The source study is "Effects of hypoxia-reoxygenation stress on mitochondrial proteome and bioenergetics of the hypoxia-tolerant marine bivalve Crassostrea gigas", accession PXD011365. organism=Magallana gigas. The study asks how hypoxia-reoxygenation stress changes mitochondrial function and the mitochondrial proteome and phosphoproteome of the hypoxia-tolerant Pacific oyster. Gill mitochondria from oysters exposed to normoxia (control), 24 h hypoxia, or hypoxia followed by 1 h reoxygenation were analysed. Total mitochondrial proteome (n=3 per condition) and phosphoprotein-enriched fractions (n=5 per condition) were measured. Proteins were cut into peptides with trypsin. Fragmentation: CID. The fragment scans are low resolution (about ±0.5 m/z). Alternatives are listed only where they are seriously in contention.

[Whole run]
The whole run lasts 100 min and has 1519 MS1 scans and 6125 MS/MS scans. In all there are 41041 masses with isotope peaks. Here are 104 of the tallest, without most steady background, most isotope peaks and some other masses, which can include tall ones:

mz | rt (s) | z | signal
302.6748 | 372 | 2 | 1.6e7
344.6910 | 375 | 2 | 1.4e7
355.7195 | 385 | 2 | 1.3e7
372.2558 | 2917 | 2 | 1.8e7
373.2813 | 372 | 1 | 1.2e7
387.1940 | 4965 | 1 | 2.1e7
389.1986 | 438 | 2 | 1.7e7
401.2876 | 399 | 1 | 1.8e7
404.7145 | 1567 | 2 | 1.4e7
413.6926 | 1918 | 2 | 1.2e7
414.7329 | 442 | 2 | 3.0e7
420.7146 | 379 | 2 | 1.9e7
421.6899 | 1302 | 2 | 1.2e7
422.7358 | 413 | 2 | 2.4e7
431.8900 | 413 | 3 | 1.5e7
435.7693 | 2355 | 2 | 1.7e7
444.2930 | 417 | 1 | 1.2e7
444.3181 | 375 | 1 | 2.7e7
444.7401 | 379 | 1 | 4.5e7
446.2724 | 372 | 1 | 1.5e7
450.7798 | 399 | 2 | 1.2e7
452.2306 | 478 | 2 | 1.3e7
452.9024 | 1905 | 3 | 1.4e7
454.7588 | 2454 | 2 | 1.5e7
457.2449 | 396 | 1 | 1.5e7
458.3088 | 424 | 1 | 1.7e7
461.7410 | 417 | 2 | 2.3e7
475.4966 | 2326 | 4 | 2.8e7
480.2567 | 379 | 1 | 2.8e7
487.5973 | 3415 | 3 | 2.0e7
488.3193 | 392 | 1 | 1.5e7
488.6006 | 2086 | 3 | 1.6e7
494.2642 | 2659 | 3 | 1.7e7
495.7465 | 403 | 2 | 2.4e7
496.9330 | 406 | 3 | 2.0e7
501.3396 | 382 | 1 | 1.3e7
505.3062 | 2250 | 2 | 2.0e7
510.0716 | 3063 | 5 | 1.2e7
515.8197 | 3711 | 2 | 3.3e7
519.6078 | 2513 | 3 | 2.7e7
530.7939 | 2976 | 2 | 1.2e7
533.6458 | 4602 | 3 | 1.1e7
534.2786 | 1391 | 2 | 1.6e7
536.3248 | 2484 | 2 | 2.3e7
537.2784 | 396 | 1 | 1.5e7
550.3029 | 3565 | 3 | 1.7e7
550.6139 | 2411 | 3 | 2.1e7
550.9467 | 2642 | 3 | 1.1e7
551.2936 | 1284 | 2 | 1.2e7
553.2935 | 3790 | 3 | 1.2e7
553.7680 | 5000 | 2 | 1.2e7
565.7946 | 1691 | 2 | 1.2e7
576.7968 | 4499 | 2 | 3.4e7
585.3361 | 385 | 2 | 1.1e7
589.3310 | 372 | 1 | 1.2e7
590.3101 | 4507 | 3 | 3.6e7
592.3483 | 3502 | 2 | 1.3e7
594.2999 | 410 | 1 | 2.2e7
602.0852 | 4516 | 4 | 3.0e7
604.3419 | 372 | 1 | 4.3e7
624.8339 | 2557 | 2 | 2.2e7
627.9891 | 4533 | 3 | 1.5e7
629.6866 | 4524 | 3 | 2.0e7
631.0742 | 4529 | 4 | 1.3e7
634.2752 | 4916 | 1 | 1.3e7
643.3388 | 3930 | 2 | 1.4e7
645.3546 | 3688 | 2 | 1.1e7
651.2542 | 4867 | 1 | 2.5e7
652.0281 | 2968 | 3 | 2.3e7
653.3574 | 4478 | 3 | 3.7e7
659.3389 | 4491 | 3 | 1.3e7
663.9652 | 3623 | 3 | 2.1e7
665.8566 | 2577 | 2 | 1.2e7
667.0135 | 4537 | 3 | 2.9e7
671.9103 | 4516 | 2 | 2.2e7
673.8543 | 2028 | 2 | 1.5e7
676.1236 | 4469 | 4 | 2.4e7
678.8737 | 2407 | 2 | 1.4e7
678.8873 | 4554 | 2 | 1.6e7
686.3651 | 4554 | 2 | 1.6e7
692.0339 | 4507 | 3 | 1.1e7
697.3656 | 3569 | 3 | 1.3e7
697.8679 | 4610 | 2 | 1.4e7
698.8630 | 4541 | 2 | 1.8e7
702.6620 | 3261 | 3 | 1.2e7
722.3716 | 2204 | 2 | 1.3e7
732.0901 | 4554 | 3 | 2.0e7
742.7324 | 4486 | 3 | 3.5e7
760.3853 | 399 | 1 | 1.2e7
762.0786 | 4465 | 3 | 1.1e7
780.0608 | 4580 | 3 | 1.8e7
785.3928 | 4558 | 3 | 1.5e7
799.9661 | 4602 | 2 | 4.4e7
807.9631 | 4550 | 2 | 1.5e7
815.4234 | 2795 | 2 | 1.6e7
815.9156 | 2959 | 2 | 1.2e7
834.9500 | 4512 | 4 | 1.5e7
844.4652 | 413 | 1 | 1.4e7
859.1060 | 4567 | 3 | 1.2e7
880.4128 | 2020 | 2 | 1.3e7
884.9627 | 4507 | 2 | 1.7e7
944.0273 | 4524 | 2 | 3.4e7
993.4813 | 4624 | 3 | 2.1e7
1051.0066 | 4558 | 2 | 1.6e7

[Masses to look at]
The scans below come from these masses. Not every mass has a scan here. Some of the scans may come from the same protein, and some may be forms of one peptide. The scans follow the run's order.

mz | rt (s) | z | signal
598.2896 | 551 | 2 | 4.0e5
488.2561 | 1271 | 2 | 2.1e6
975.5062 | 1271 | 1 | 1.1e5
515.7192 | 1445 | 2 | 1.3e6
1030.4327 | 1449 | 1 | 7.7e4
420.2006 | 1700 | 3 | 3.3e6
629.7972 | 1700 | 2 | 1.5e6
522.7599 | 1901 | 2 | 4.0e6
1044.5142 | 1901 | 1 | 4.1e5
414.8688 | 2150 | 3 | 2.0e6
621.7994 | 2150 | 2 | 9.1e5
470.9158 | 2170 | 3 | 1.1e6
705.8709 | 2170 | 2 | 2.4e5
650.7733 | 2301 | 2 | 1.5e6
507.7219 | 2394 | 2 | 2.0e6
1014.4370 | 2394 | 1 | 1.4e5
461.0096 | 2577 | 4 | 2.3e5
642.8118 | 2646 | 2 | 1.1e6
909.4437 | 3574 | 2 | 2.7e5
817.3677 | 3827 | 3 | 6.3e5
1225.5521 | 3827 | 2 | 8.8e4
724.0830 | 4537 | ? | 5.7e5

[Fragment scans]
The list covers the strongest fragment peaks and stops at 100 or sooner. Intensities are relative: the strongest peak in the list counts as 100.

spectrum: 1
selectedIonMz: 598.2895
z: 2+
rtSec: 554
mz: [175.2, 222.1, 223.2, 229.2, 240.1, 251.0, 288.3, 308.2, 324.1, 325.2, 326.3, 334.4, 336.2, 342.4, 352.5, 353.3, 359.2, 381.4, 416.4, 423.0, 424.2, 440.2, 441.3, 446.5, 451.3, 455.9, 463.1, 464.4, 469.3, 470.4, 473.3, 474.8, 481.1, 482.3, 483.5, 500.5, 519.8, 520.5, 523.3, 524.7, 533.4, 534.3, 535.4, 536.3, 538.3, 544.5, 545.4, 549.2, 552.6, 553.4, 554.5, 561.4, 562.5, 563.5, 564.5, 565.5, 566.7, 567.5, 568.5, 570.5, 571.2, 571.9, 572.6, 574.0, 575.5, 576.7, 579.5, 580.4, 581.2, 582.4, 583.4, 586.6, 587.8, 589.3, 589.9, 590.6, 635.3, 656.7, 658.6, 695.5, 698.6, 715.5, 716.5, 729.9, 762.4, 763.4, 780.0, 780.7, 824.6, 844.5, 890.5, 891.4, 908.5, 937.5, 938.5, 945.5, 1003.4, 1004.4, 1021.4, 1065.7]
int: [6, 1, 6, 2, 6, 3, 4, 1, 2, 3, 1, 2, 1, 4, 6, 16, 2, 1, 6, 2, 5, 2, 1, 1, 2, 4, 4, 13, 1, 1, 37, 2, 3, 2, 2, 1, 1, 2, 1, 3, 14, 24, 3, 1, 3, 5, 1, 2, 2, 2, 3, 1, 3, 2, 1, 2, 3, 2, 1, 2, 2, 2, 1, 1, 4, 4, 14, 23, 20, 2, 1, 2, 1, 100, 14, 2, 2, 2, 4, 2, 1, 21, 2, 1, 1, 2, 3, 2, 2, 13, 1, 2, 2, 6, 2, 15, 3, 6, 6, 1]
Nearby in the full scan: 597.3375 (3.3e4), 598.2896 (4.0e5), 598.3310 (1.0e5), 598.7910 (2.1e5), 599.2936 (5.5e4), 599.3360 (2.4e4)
What it could be:
1. SYTEGNQQIR 0.99
From: ADAM10 endopeptidase (CGI_10004989, K1PX12, Magallana gigas)
Assigned peaks: precursor-H2O^2 at 589.3; y8^2 at 473.3; y6 at 715.5; y8 at 945.5; y8-H2O^2 at 464.4; y7 at 844.5; y3 at 416.4; y1 at 175.2; a2 at 223.2; b9-NH3 at 1004.4; y4 at 544.5; y2 at 288.3; y5 at 658.6; b9-H2O at 1003.4; b5 at 538.3; b8 at 908.5; b8-NH3 at 891.4; y6 13C at 716.5; y4 13C at 545.4

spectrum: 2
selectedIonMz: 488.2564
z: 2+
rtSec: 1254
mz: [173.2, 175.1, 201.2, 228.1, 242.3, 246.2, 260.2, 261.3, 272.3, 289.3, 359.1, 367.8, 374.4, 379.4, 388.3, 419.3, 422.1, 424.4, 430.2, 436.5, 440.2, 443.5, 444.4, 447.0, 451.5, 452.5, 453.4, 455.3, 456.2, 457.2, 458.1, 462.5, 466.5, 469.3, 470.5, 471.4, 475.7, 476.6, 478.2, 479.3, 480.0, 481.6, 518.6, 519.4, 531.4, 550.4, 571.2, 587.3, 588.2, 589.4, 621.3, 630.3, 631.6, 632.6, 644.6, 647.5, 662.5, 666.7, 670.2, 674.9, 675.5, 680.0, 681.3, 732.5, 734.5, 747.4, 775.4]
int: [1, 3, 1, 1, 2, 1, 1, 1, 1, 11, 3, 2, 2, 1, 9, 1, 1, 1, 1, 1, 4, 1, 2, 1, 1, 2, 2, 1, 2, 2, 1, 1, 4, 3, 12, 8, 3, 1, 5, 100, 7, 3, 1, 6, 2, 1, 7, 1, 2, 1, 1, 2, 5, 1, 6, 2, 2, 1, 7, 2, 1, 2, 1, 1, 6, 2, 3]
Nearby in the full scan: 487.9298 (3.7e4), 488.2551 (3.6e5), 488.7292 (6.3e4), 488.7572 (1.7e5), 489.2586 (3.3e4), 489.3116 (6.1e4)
What it could be:
1. QLSQMVNR 0.99
From: Acetyl-coenzyme A synthetase (A0A8W8HUC6, Magallana gigas)
Assigned peaks: precursor-H2O^2 at 479.3; y2 at 289.3; y3 at 388.3; b5-NH3 at 571.2; y4 at 519.4; y6 at 734.5; b4-NH3 at 440.2; y1 at 175.1; y5-NH3 at 630.3; b5 at 588.2; y6^2 at 367.8; b5 13C at 589.4

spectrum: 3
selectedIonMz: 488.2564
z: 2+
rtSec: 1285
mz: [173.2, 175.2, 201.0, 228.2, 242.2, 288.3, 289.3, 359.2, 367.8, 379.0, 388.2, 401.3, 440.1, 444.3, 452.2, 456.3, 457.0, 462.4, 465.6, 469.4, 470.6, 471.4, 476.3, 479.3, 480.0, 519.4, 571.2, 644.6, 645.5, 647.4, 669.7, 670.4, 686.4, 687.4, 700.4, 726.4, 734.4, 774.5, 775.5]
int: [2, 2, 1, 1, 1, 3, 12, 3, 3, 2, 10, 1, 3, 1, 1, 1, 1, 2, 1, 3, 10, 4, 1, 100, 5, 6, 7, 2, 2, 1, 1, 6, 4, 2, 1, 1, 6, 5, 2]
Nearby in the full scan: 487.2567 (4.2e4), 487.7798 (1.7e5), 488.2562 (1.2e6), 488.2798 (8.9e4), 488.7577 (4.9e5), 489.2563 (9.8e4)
The same precursor as scan 2. The peaks in common include scan 2's y1, y2, y3, y4, y6 and y6^2.
What it could be:
1. QLSQMVNR 0.99
From: Acetyl-coenzyme A synthetase (A0A8W8HUC6, Magallana gigas)
Assigned peaks: precursor-H2O^2 at 479.3; y2 at 289.3; y3 at 388.2; b6-NH3 at 670.4; y4 at 519.4; y6 at 734.4; y6^2 at 367.8; y1 at 175.2

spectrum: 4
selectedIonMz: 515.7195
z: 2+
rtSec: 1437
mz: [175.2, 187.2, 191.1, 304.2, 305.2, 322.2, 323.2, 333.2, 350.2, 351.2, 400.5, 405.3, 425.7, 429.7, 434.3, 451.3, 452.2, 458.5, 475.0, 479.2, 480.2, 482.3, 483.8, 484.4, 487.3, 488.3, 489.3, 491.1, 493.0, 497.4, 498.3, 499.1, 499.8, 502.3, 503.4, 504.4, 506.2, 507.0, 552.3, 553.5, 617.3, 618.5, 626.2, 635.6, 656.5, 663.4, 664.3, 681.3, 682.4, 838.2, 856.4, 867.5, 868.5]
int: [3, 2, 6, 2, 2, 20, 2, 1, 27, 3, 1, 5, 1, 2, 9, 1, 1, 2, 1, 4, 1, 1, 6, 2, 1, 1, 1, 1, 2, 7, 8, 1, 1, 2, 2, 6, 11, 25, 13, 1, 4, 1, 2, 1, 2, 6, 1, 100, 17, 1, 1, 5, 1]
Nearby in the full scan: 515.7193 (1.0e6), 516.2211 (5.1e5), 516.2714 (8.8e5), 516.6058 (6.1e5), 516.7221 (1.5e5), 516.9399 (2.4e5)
What it could be:
1. YWEM(+15.99)TER 0.99
From: Acetyl-coenzyme A synthetase (A0A8W8HUC6, Magallana gigas)
Assigned peaks: y5 at 681.3; b2 at 350.2; precursor-H2O^2 at 507.0; a2 at 322.2; y5 13C at 682.4; y4 at 552.3; y6^2 at 434.3; y5-H2O at 663.4; y3 at 405.3; y6 at 867.5; b3 at 479.2; b2 13C at 351.2; y1 at 175.2; y2 at 304.2; b3 13C at 480.2; y4 13C at 553.5; y6 13C at 868.5

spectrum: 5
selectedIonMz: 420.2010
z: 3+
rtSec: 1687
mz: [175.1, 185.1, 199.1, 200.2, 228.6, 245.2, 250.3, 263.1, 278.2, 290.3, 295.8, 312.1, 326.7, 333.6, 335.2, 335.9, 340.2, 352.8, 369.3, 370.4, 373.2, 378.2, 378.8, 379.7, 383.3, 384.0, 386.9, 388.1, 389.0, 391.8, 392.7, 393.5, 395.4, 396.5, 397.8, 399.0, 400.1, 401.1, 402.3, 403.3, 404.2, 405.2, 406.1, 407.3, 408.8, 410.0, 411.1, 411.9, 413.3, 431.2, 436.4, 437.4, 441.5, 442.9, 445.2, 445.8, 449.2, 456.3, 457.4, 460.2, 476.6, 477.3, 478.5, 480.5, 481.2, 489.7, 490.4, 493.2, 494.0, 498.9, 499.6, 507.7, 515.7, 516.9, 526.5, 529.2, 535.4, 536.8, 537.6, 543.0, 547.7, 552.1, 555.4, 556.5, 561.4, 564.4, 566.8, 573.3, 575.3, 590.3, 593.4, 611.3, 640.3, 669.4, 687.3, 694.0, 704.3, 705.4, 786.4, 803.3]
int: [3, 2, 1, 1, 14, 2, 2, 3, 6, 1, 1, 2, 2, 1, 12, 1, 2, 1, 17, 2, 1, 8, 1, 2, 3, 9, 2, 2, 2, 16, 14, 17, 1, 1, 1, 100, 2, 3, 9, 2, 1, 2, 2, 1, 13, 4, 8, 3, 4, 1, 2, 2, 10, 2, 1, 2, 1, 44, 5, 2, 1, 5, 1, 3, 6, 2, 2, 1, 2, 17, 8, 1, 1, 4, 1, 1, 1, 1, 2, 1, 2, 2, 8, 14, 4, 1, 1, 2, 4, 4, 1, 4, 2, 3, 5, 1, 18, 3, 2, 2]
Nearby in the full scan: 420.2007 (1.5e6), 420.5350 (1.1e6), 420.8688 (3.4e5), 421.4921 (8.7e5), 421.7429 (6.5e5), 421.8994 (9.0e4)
What it could be:
1. M(+15.99)DDVLNVSGHR 0.99
From: Acetyl-coenzyme A synthetase (A0A8W8HUC6, Magallana gigas)
Assigned peaks: y4 at 456.3; b6 at 704.3; y9^2 at 498.9; b7-H2O^2 at 393.5; y3 at 369.3; y7^2 at 391.8; y4^2 at 228.6; y10^2 at 556.5; y6^2 at 335.2; y8^2 at 441.5; b7^2 at 402.3; y5 at 555.4; b3 at 378.2; y5^2 at 278.2; y4 13C at 457.4; b4 at 477.3; b6-NH3 at 687.3; b5 at 590.3; y6 at 669.4; y1 at 175.1; b2 at 263.1; b6 13C at 705.4; b8^2 at 445.8; y3 13C at 370.4; b4 13C at 478.5

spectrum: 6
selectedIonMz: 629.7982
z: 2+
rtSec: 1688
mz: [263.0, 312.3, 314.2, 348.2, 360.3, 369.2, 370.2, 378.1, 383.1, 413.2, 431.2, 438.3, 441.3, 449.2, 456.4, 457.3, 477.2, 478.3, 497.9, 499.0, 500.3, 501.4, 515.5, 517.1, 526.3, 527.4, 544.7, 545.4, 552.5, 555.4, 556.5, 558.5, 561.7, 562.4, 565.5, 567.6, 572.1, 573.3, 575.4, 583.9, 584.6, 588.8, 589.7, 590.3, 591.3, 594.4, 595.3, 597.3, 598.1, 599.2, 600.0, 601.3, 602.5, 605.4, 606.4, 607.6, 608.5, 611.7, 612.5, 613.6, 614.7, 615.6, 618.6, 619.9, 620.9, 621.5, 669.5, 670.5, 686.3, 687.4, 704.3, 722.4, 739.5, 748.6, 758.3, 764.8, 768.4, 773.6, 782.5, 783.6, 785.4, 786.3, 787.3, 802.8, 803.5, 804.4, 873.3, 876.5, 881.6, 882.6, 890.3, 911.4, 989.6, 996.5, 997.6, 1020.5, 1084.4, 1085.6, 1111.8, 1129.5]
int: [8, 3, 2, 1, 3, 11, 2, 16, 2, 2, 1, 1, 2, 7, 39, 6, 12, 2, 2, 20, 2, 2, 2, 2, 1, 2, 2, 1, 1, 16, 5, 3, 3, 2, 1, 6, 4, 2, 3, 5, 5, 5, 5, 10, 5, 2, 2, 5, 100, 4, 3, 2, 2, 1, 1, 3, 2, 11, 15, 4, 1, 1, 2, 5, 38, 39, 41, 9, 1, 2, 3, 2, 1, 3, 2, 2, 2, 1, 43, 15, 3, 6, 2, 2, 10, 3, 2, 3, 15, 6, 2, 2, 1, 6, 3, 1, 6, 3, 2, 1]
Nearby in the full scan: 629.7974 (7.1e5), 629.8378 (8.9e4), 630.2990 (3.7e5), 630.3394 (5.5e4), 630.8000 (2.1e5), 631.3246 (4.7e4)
Same neutral mass as scan 5, in a different charge state and at about the same time. Shared peaks include scan 5's b4, b5, b6, y3, y4, y5, y6 and y9^2.
What it could be:
1. M(+15.99)DDVLNVSGHR 0.99
From: Acetyl-coenzyme A synthetase (A0A8W8HUC6, Magallana gigas)
Assigned peaks: y7 at 782.5; y6 at 669.5; y4 at 456.4; precursor-H2O^2 at 620.9; y9^2 at 499.0; b3 at 378.1; y5 at 555.4; y7 13C at 783.6; y8 at 881.6; b4 at 477.2; y3 at 369.2; b5 at 590.3; b7 at 803.5; y6 13C at 670.5; a4 at 449.2; b7-NH3 at 786.3; y4 13C at 457.3; y9 at 996.5; y8 13C at 882.6; b5 13C at 591.3; b7-H2O at 785.4; b7 13C at 804.4; b6 at 704.3; b3-H2O at 360.3; y9 13C at 997.6; y2 at 312.3; b6-NH3 at 687.4; b8-NH3 at 873.3; b7-NH3 13C at 787.3; b4 13C at 478.3; y3 13C at 370.2

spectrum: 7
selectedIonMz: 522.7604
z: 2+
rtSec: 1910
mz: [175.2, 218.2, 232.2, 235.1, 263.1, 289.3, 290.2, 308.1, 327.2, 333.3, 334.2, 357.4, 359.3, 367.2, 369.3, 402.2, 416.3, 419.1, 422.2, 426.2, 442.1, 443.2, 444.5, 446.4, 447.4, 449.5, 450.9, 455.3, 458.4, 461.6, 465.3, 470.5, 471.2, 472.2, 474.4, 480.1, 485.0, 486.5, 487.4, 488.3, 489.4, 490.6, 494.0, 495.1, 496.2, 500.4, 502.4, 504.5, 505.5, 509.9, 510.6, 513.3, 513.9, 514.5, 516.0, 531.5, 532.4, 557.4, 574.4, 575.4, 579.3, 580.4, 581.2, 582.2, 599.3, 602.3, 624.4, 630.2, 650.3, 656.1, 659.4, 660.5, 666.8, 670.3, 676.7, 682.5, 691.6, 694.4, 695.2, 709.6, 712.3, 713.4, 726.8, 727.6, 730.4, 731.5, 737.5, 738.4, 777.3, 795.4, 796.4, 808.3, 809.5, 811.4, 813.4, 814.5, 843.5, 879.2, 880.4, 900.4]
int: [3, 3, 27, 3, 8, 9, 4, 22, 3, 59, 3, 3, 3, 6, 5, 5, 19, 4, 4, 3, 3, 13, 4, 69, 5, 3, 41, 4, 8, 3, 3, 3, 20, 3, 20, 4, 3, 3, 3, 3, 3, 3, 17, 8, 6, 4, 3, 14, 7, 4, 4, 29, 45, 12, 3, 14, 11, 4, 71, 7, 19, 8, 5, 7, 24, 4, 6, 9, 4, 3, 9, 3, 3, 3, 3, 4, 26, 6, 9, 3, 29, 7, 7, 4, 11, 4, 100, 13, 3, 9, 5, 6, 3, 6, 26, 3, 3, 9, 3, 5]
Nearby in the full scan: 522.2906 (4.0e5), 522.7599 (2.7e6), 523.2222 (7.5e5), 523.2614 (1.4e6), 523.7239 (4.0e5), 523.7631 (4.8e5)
What it could be:
1. SGYYQITGR 0.99
From: Acetyl-coenzyme A synthetase (A0A8W8HUC6, Magallana gigas)
Assigned peaks: y6 at 737.5; y5 at 574.4; y4 at 446.4; y3 at 333.3; precursor-H2O^2 at 513.9; y7^2 at 450.9; b6 at 712.3; y2 at 232.2; b7 at 813.4; b5 at 599.3; b3 at 308.1; b4 at 471.2; y6 13C at 738.4; a4 at 443.2; b7-H2O at 795.4; b5-NH3 at 582.2; b6 13C at 713.4; y5 13C at 575.4; b6-H2O at 694.4; y7 at 900.4; y4 13C at 447.4; y5-NH3 at 557.4; b7 13C at 814.5; y1 at 175.2; b4 13C at 472.2

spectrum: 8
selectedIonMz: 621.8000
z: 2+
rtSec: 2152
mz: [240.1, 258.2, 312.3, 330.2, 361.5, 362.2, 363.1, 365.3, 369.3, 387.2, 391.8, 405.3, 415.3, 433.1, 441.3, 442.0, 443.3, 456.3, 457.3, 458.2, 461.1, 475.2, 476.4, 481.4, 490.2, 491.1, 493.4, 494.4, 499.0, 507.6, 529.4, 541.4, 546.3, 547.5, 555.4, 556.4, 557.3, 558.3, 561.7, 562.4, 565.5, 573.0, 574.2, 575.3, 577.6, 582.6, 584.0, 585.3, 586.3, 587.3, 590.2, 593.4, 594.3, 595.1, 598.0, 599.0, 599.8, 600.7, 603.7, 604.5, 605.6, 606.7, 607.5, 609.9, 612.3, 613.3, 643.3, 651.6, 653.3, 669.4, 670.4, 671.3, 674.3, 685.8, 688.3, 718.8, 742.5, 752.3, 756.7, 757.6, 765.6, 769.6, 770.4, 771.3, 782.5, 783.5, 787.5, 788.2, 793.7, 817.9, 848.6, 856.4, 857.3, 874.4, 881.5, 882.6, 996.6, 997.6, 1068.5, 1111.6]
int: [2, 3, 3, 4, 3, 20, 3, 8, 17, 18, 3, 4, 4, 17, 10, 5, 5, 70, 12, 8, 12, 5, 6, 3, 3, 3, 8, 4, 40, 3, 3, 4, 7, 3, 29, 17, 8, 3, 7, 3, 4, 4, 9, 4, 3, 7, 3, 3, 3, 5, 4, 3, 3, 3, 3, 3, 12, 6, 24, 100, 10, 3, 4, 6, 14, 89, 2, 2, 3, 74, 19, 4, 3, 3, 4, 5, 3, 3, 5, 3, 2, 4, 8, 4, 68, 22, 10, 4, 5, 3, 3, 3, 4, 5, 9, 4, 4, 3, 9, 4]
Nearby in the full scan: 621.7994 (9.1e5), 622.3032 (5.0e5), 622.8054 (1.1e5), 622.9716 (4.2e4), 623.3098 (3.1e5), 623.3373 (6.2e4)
Relative to scan 5, the neutral mass is about 16.00 Da lighter. Shared peaks include scan 5's y3, y4, y5, y6, y8^2 and y9^2. Shifted by that mass: that scan's b3 to 362.2, b4 to 461.1, b5 to 574.2, b6 to 688.3.
What it could be:
1. MDDVLNVSGHR 0.99
From: Acetyl-coenzyme A synthetase (A0A8W8HUC6, Magallana gigas)
Assigned peaks: precursor-H2O^2 at 613.3; y6 at 669.4; y4 at 456.3; y7 at 782.5; y9^2 at 499.0; y5 at 555.4; y7 13C at 783.5; b3 at 362.2; y6 13C at 670.4; a4 at 433.1; y3 at 369.3; b4 at 461.1; y4 13C at 457.3; b7 at 787.5; y8^2 at 441.3; y8 at 881.5; b10 at 1068.5; b5 at 574.2; b7-NH3 at 770.4; b8 at 874.4; b4-H2O at 443.3; y8 13C at 882.6; b5 13C at 575.3; y9 at 996.6; b7-NH3 13C at 771.3; y10 at 1111.6; b6 at 688.3; y2 at 312.3; b3 13C at 363.1; b8-H2O at 856.4; y9 13C at 997.6

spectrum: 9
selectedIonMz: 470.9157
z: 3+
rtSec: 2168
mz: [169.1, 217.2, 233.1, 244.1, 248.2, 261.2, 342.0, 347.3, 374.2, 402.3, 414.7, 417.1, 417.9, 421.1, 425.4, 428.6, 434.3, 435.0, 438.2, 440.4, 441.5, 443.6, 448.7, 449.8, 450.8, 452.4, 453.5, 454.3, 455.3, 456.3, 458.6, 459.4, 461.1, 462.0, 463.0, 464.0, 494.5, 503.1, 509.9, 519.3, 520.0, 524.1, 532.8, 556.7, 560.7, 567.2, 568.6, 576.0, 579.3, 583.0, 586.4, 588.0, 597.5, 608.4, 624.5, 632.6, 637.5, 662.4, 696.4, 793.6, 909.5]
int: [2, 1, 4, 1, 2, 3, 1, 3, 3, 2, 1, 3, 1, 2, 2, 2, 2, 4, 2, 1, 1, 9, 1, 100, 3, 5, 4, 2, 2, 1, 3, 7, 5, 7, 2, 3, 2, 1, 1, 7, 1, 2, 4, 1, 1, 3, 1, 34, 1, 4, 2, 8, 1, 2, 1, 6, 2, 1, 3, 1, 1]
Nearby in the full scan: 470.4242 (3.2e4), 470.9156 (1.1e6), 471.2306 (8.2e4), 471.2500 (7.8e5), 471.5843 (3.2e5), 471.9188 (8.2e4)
What it could be:
1. M(+15.99)LLKEGDNFVTK 0.99
From: Acetyl-coenzyme A synthetase (A0A8W8HUC6, Magallana gigas)
Assigned peaks: y10^2 at 576.0; y9^2 at 519.3; b8^2 at 459.4; y11^2 at 632.6; a2 at 233.1; b9^2 at 532.8; y3 at 347.3; b2 at 261.2; b3 at 374.2; y5 at 608.4; y4 at 494.5; b7^2 at 402.3

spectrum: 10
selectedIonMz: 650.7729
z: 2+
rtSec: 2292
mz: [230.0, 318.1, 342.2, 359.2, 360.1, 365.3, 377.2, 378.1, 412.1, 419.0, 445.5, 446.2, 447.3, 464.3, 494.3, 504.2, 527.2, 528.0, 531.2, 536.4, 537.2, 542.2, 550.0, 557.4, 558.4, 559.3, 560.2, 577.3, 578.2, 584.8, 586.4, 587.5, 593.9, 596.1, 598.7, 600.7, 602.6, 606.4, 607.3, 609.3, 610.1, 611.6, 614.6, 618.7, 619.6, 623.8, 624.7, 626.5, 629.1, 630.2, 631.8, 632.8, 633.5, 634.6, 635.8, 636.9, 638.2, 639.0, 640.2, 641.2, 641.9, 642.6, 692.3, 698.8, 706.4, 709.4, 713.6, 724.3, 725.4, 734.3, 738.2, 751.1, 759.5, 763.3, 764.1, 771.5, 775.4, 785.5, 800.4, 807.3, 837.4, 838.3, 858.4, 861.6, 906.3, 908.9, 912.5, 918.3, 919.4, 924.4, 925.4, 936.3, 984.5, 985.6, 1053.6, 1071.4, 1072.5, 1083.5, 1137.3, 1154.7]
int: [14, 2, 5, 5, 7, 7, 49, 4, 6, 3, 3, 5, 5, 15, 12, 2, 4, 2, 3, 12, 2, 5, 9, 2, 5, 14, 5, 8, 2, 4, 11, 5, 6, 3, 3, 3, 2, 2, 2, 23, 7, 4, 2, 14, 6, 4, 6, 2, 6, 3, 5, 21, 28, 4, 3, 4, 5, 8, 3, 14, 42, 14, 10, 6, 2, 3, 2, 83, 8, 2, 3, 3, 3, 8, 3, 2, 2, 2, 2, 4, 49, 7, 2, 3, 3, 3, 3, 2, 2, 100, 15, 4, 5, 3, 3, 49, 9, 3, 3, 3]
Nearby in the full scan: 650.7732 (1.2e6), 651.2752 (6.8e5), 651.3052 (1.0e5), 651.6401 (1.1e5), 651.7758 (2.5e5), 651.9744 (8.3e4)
What it could be:
1. NDFSLDDEM(+15.99)AK 0.99
From: Acetyl-coenzyme A synthetase (A0A8W8HUC6, Magallana gigas)
Assigned peaks: y8 at 924.4; y6 at 724.3; b3 at 377.2; y7 at 837.4; y9 at 1071.4; precursor-H2O^2 at 641.9; y5 at 609.3; b4 at 464.3; y8 13C at 925.4; precursor-NH3^2 at 642.6; b5-H2O at 559.3; b2 at 230.0; y4 at 494.3; y9^2 at 536.4; b6 at 692.3; y9 13C at 1072.5; y6 13C at 725.4; b5 at 577.3; y3 at 365.3; y7 13C at 838.3; b3-NH3 at 360.1; y5 13C at 610.1; b4-H2O at 446.2; b3-H2O at 359.2; b7 at 807.3; b3 13C at 378.1; b8 at 936.3; b9 at 1083.5; b5 13C at 578.2; b8-NH3 at 919.4; b8-H2O at 918.3

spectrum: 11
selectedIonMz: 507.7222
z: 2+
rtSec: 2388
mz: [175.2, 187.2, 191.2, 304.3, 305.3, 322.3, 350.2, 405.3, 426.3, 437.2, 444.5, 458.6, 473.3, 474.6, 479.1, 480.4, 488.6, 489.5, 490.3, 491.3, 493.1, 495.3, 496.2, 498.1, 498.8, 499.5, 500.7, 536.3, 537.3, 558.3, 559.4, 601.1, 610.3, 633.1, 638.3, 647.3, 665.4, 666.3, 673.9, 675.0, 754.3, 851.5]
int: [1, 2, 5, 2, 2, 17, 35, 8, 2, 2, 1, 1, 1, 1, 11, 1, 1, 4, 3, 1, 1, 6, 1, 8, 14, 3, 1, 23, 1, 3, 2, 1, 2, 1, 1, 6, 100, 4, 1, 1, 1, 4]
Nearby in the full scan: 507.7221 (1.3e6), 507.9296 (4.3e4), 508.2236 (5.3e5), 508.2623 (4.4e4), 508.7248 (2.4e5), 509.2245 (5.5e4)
Compared with scan 4, this peptide measures about 15.99 Da lighter. Shared peaks include scan 4's b2, b3 and y3. Shifted by that mass: scan 4's y4 to 536.3, y5 to 665.4, y6 to 851.5.
What it could be:
1. YWEMTER 0.99
From: Acetyl-coenzyme A synthetase (A0A8W8HUC6, Magallana gigas)
Assigned peaks: y5 at 665.4; b2 at 350.2; y4 at 536.3; a2 at 322.3; precursor-H2O^2 at 498.8; b3 at 479.1; y3 at 405.3; y5-H2O at 647.3; y6 at 851.5; y5 13C at 666.3; b4 at 610.3; y4 13C at 537.3

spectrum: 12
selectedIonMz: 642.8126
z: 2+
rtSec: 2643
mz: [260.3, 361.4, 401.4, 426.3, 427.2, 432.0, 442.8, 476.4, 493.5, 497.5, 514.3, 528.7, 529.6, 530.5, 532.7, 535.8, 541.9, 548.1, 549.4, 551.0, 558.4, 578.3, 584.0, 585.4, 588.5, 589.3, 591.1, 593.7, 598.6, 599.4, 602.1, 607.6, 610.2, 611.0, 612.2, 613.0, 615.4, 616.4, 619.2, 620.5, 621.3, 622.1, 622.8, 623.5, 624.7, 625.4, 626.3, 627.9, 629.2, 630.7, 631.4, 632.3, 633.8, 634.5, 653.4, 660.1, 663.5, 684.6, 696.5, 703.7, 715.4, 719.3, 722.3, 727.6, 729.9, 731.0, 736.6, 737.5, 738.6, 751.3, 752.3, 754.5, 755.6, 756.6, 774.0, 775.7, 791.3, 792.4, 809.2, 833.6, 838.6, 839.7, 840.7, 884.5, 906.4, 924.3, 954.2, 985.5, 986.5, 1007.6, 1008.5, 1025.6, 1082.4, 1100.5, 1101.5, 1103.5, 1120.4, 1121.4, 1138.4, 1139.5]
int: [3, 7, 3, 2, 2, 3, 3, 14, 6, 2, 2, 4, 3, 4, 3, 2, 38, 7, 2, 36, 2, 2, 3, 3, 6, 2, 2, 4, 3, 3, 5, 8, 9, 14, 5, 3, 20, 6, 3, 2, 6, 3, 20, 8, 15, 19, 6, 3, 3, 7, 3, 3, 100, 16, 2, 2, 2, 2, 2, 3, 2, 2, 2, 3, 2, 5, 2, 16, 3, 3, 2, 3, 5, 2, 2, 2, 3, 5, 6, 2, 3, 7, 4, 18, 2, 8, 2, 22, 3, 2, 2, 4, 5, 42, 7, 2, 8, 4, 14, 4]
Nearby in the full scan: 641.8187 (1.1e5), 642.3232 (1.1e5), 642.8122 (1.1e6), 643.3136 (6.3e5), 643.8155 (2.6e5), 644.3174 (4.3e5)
What it could be:
1. ALDTM(+15.99)NFDTIK 0.99
From: Polyadenylate-binding protein (CGI_10021647, K1RJH5, Magallana gigas)
Assigned peaks: precursor-H2O^2 at 633.8; y9 at 1100.5; y9-H2O^2 at 541.9; y9^2 at 551.0; y8 at 985.5; y7 at 884.5; y6 at 737.5; b10 at 1138.4; y4 at 476.4; y5 at 623.5; b8 at 924.3; b10-H2O at 1120.4; y9 13C at 1101.5; b5 at 548.1; y3 at 361.4; y9-H2O at 1082.4; b7-NH3 at 792.4; b10 13C at 1139.5; b9 at 1025.6; y6 13C at 738.6; y2 at 260.3; b7-H2O at 791.3; y8 13C at 986.5; b9-NH3 at 1008.5; b8-H2O at 906.4

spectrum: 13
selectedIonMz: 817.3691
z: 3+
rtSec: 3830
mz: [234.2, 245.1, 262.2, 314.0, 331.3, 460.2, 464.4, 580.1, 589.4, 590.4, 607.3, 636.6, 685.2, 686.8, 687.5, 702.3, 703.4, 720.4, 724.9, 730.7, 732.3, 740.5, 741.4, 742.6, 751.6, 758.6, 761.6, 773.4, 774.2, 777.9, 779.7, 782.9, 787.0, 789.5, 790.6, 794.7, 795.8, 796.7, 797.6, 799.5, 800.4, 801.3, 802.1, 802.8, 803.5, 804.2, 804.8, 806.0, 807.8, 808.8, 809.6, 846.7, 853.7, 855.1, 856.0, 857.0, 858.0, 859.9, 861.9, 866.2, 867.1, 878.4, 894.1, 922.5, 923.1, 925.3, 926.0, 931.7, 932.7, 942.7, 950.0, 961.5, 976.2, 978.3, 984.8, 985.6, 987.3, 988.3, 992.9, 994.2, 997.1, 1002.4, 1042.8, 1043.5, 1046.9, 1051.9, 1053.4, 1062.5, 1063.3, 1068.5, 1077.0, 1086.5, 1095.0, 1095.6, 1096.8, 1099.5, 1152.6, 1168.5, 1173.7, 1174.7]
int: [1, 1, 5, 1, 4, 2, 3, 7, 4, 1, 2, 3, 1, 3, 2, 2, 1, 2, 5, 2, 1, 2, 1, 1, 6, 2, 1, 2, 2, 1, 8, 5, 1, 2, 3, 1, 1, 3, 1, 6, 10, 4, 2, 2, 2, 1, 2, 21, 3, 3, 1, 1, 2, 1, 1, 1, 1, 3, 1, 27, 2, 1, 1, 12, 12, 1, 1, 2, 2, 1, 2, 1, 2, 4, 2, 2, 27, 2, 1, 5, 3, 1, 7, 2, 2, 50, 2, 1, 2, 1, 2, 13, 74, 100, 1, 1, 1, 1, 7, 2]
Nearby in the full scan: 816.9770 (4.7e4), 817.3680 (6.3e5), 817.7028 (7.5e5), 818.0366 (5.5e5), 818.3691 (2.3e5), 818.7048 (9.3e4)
What it could be:
1. NFSEEINDETLRDM(+15.99)FEPYGK 0.99
From: Polyadenylate-binding protein (CGI_10021647, K1RJH5, Magallana gigas)
Assigned peaks: y18^2 at 1095.0; y17^2 at 1051.9; y14^2 at 866.2; y16^2 at 987.3; y15^2 at 922.5; y12^2 at 751.6; b16^2 at 994.2; b2 at 262.2; y4 at 464.4; y10^2 at 636.6; y11^2 at 686.8; b5 at 607.3; b6 at 720.4

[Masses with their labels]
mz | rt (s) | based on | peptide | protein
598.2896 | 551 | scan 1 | SYTEGNQQIR | ADAM10 endopeptidase (K1PX12)
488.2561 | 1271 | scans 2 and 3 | QLSQMVNR | Acetyl-coenzyme A synthetase (A0A8W8HUC6)
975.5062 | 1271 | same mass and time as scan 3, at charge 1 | QLSQMVNR | Acetyl-coenzyme A synthetase (A0A8W8HUC6)
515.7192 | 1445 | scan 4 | YWEM(+15.99)TER | Acetyl-coenzyme A synthetase (A0A8W8HUC6)
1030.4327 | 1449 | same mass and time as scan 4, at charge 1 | YWEM(+15.99)TER | Acetyl-coenzyme A synthetase (A0A8W8HUC6)
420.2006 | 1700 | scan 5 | M(+15.99)DDVLNVSGHR | Acetyl-coenzyme A synthetase (A0A8W8HUC6)
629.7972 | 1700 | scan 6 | M(+15.99)DDVLNVSGHR | Acetyl-coenzyme A synthetase (A0A8W8HUC6)
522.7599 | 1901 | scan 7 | SGYYQITGR | Acetyl-coenzyme A synthetase (A0A8W8HUC6)
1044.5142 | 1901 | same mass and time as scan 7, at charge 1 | SGYYQITGR | Acetyl-coenzyme A synthetase (A0A8W8HUC6)
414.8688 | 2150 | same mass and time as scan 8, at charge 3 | MDDVLNVSGHR | Acetyl-coenzyme A synthetase (A0A8W8HUC6)
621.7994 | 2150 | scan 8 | MDDVLNVSGHR | Acetyl-coenzyme A synthetase (A0A8W8HUC6)
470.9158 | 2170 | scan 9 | M(+15.99)LLKEGDNFVTK | Acetyl-coenzyme A synthetase (A0A8W8HUC6)
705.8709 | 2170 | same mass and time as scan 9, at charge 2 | M(+15.99)LLKEGDNFVTK | Acetyl-coenzyme A synthetase (A0A8W8HUC6)
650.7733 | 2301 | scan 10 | NDFSLDDEM(+15.99)AK | Acetyl-coenzyme A synthetase (A0A8W8HUC6)
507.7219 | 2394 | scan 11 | YWEMTER | Acetyl-coenzyme A synthetase (A0A8W8HUC6)
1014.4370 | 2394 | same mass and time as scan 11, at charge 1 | YWEMTER | Acetyl-coenzyme A synthetase (A0A8W8HUC6)
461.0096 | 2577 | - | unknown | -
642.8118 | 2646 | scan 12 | ALDTM(+15.99)NFDTIK | Polyadenylate-binding protein (K1RJH5)
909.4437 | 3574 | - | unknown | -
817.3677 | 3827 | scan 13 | NFSEEINDETLRDM(+15.99)FEPYGK | Polyadenylate-binding protein (K1RJH5)
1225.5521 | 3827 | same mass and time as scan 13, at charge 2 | NFSEEINDETLRDM(+15.99)FEPYGK | Polyadenylate-binding protein (K1RJH5)
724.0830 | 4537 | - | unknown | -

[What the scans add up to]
- Scans 2, 3, 4, 5, 6, 7, 8, 9, 10 and 11: 6 peptides of Acetyl-coenzyme A synthetase (A0A8W8HUC6, Magallana gigas). These scans cover residues 141-148, 258-268, 367-373, 388-399 and 535-554 of its 682 residues.
- Scans 12 and 13: 2 peptides of Polyadenylate-binding protein (CGI_10021647, K1RJH5, Magallana gigas). These scans cover residues 73-83 and 202-221 of its 646 residues.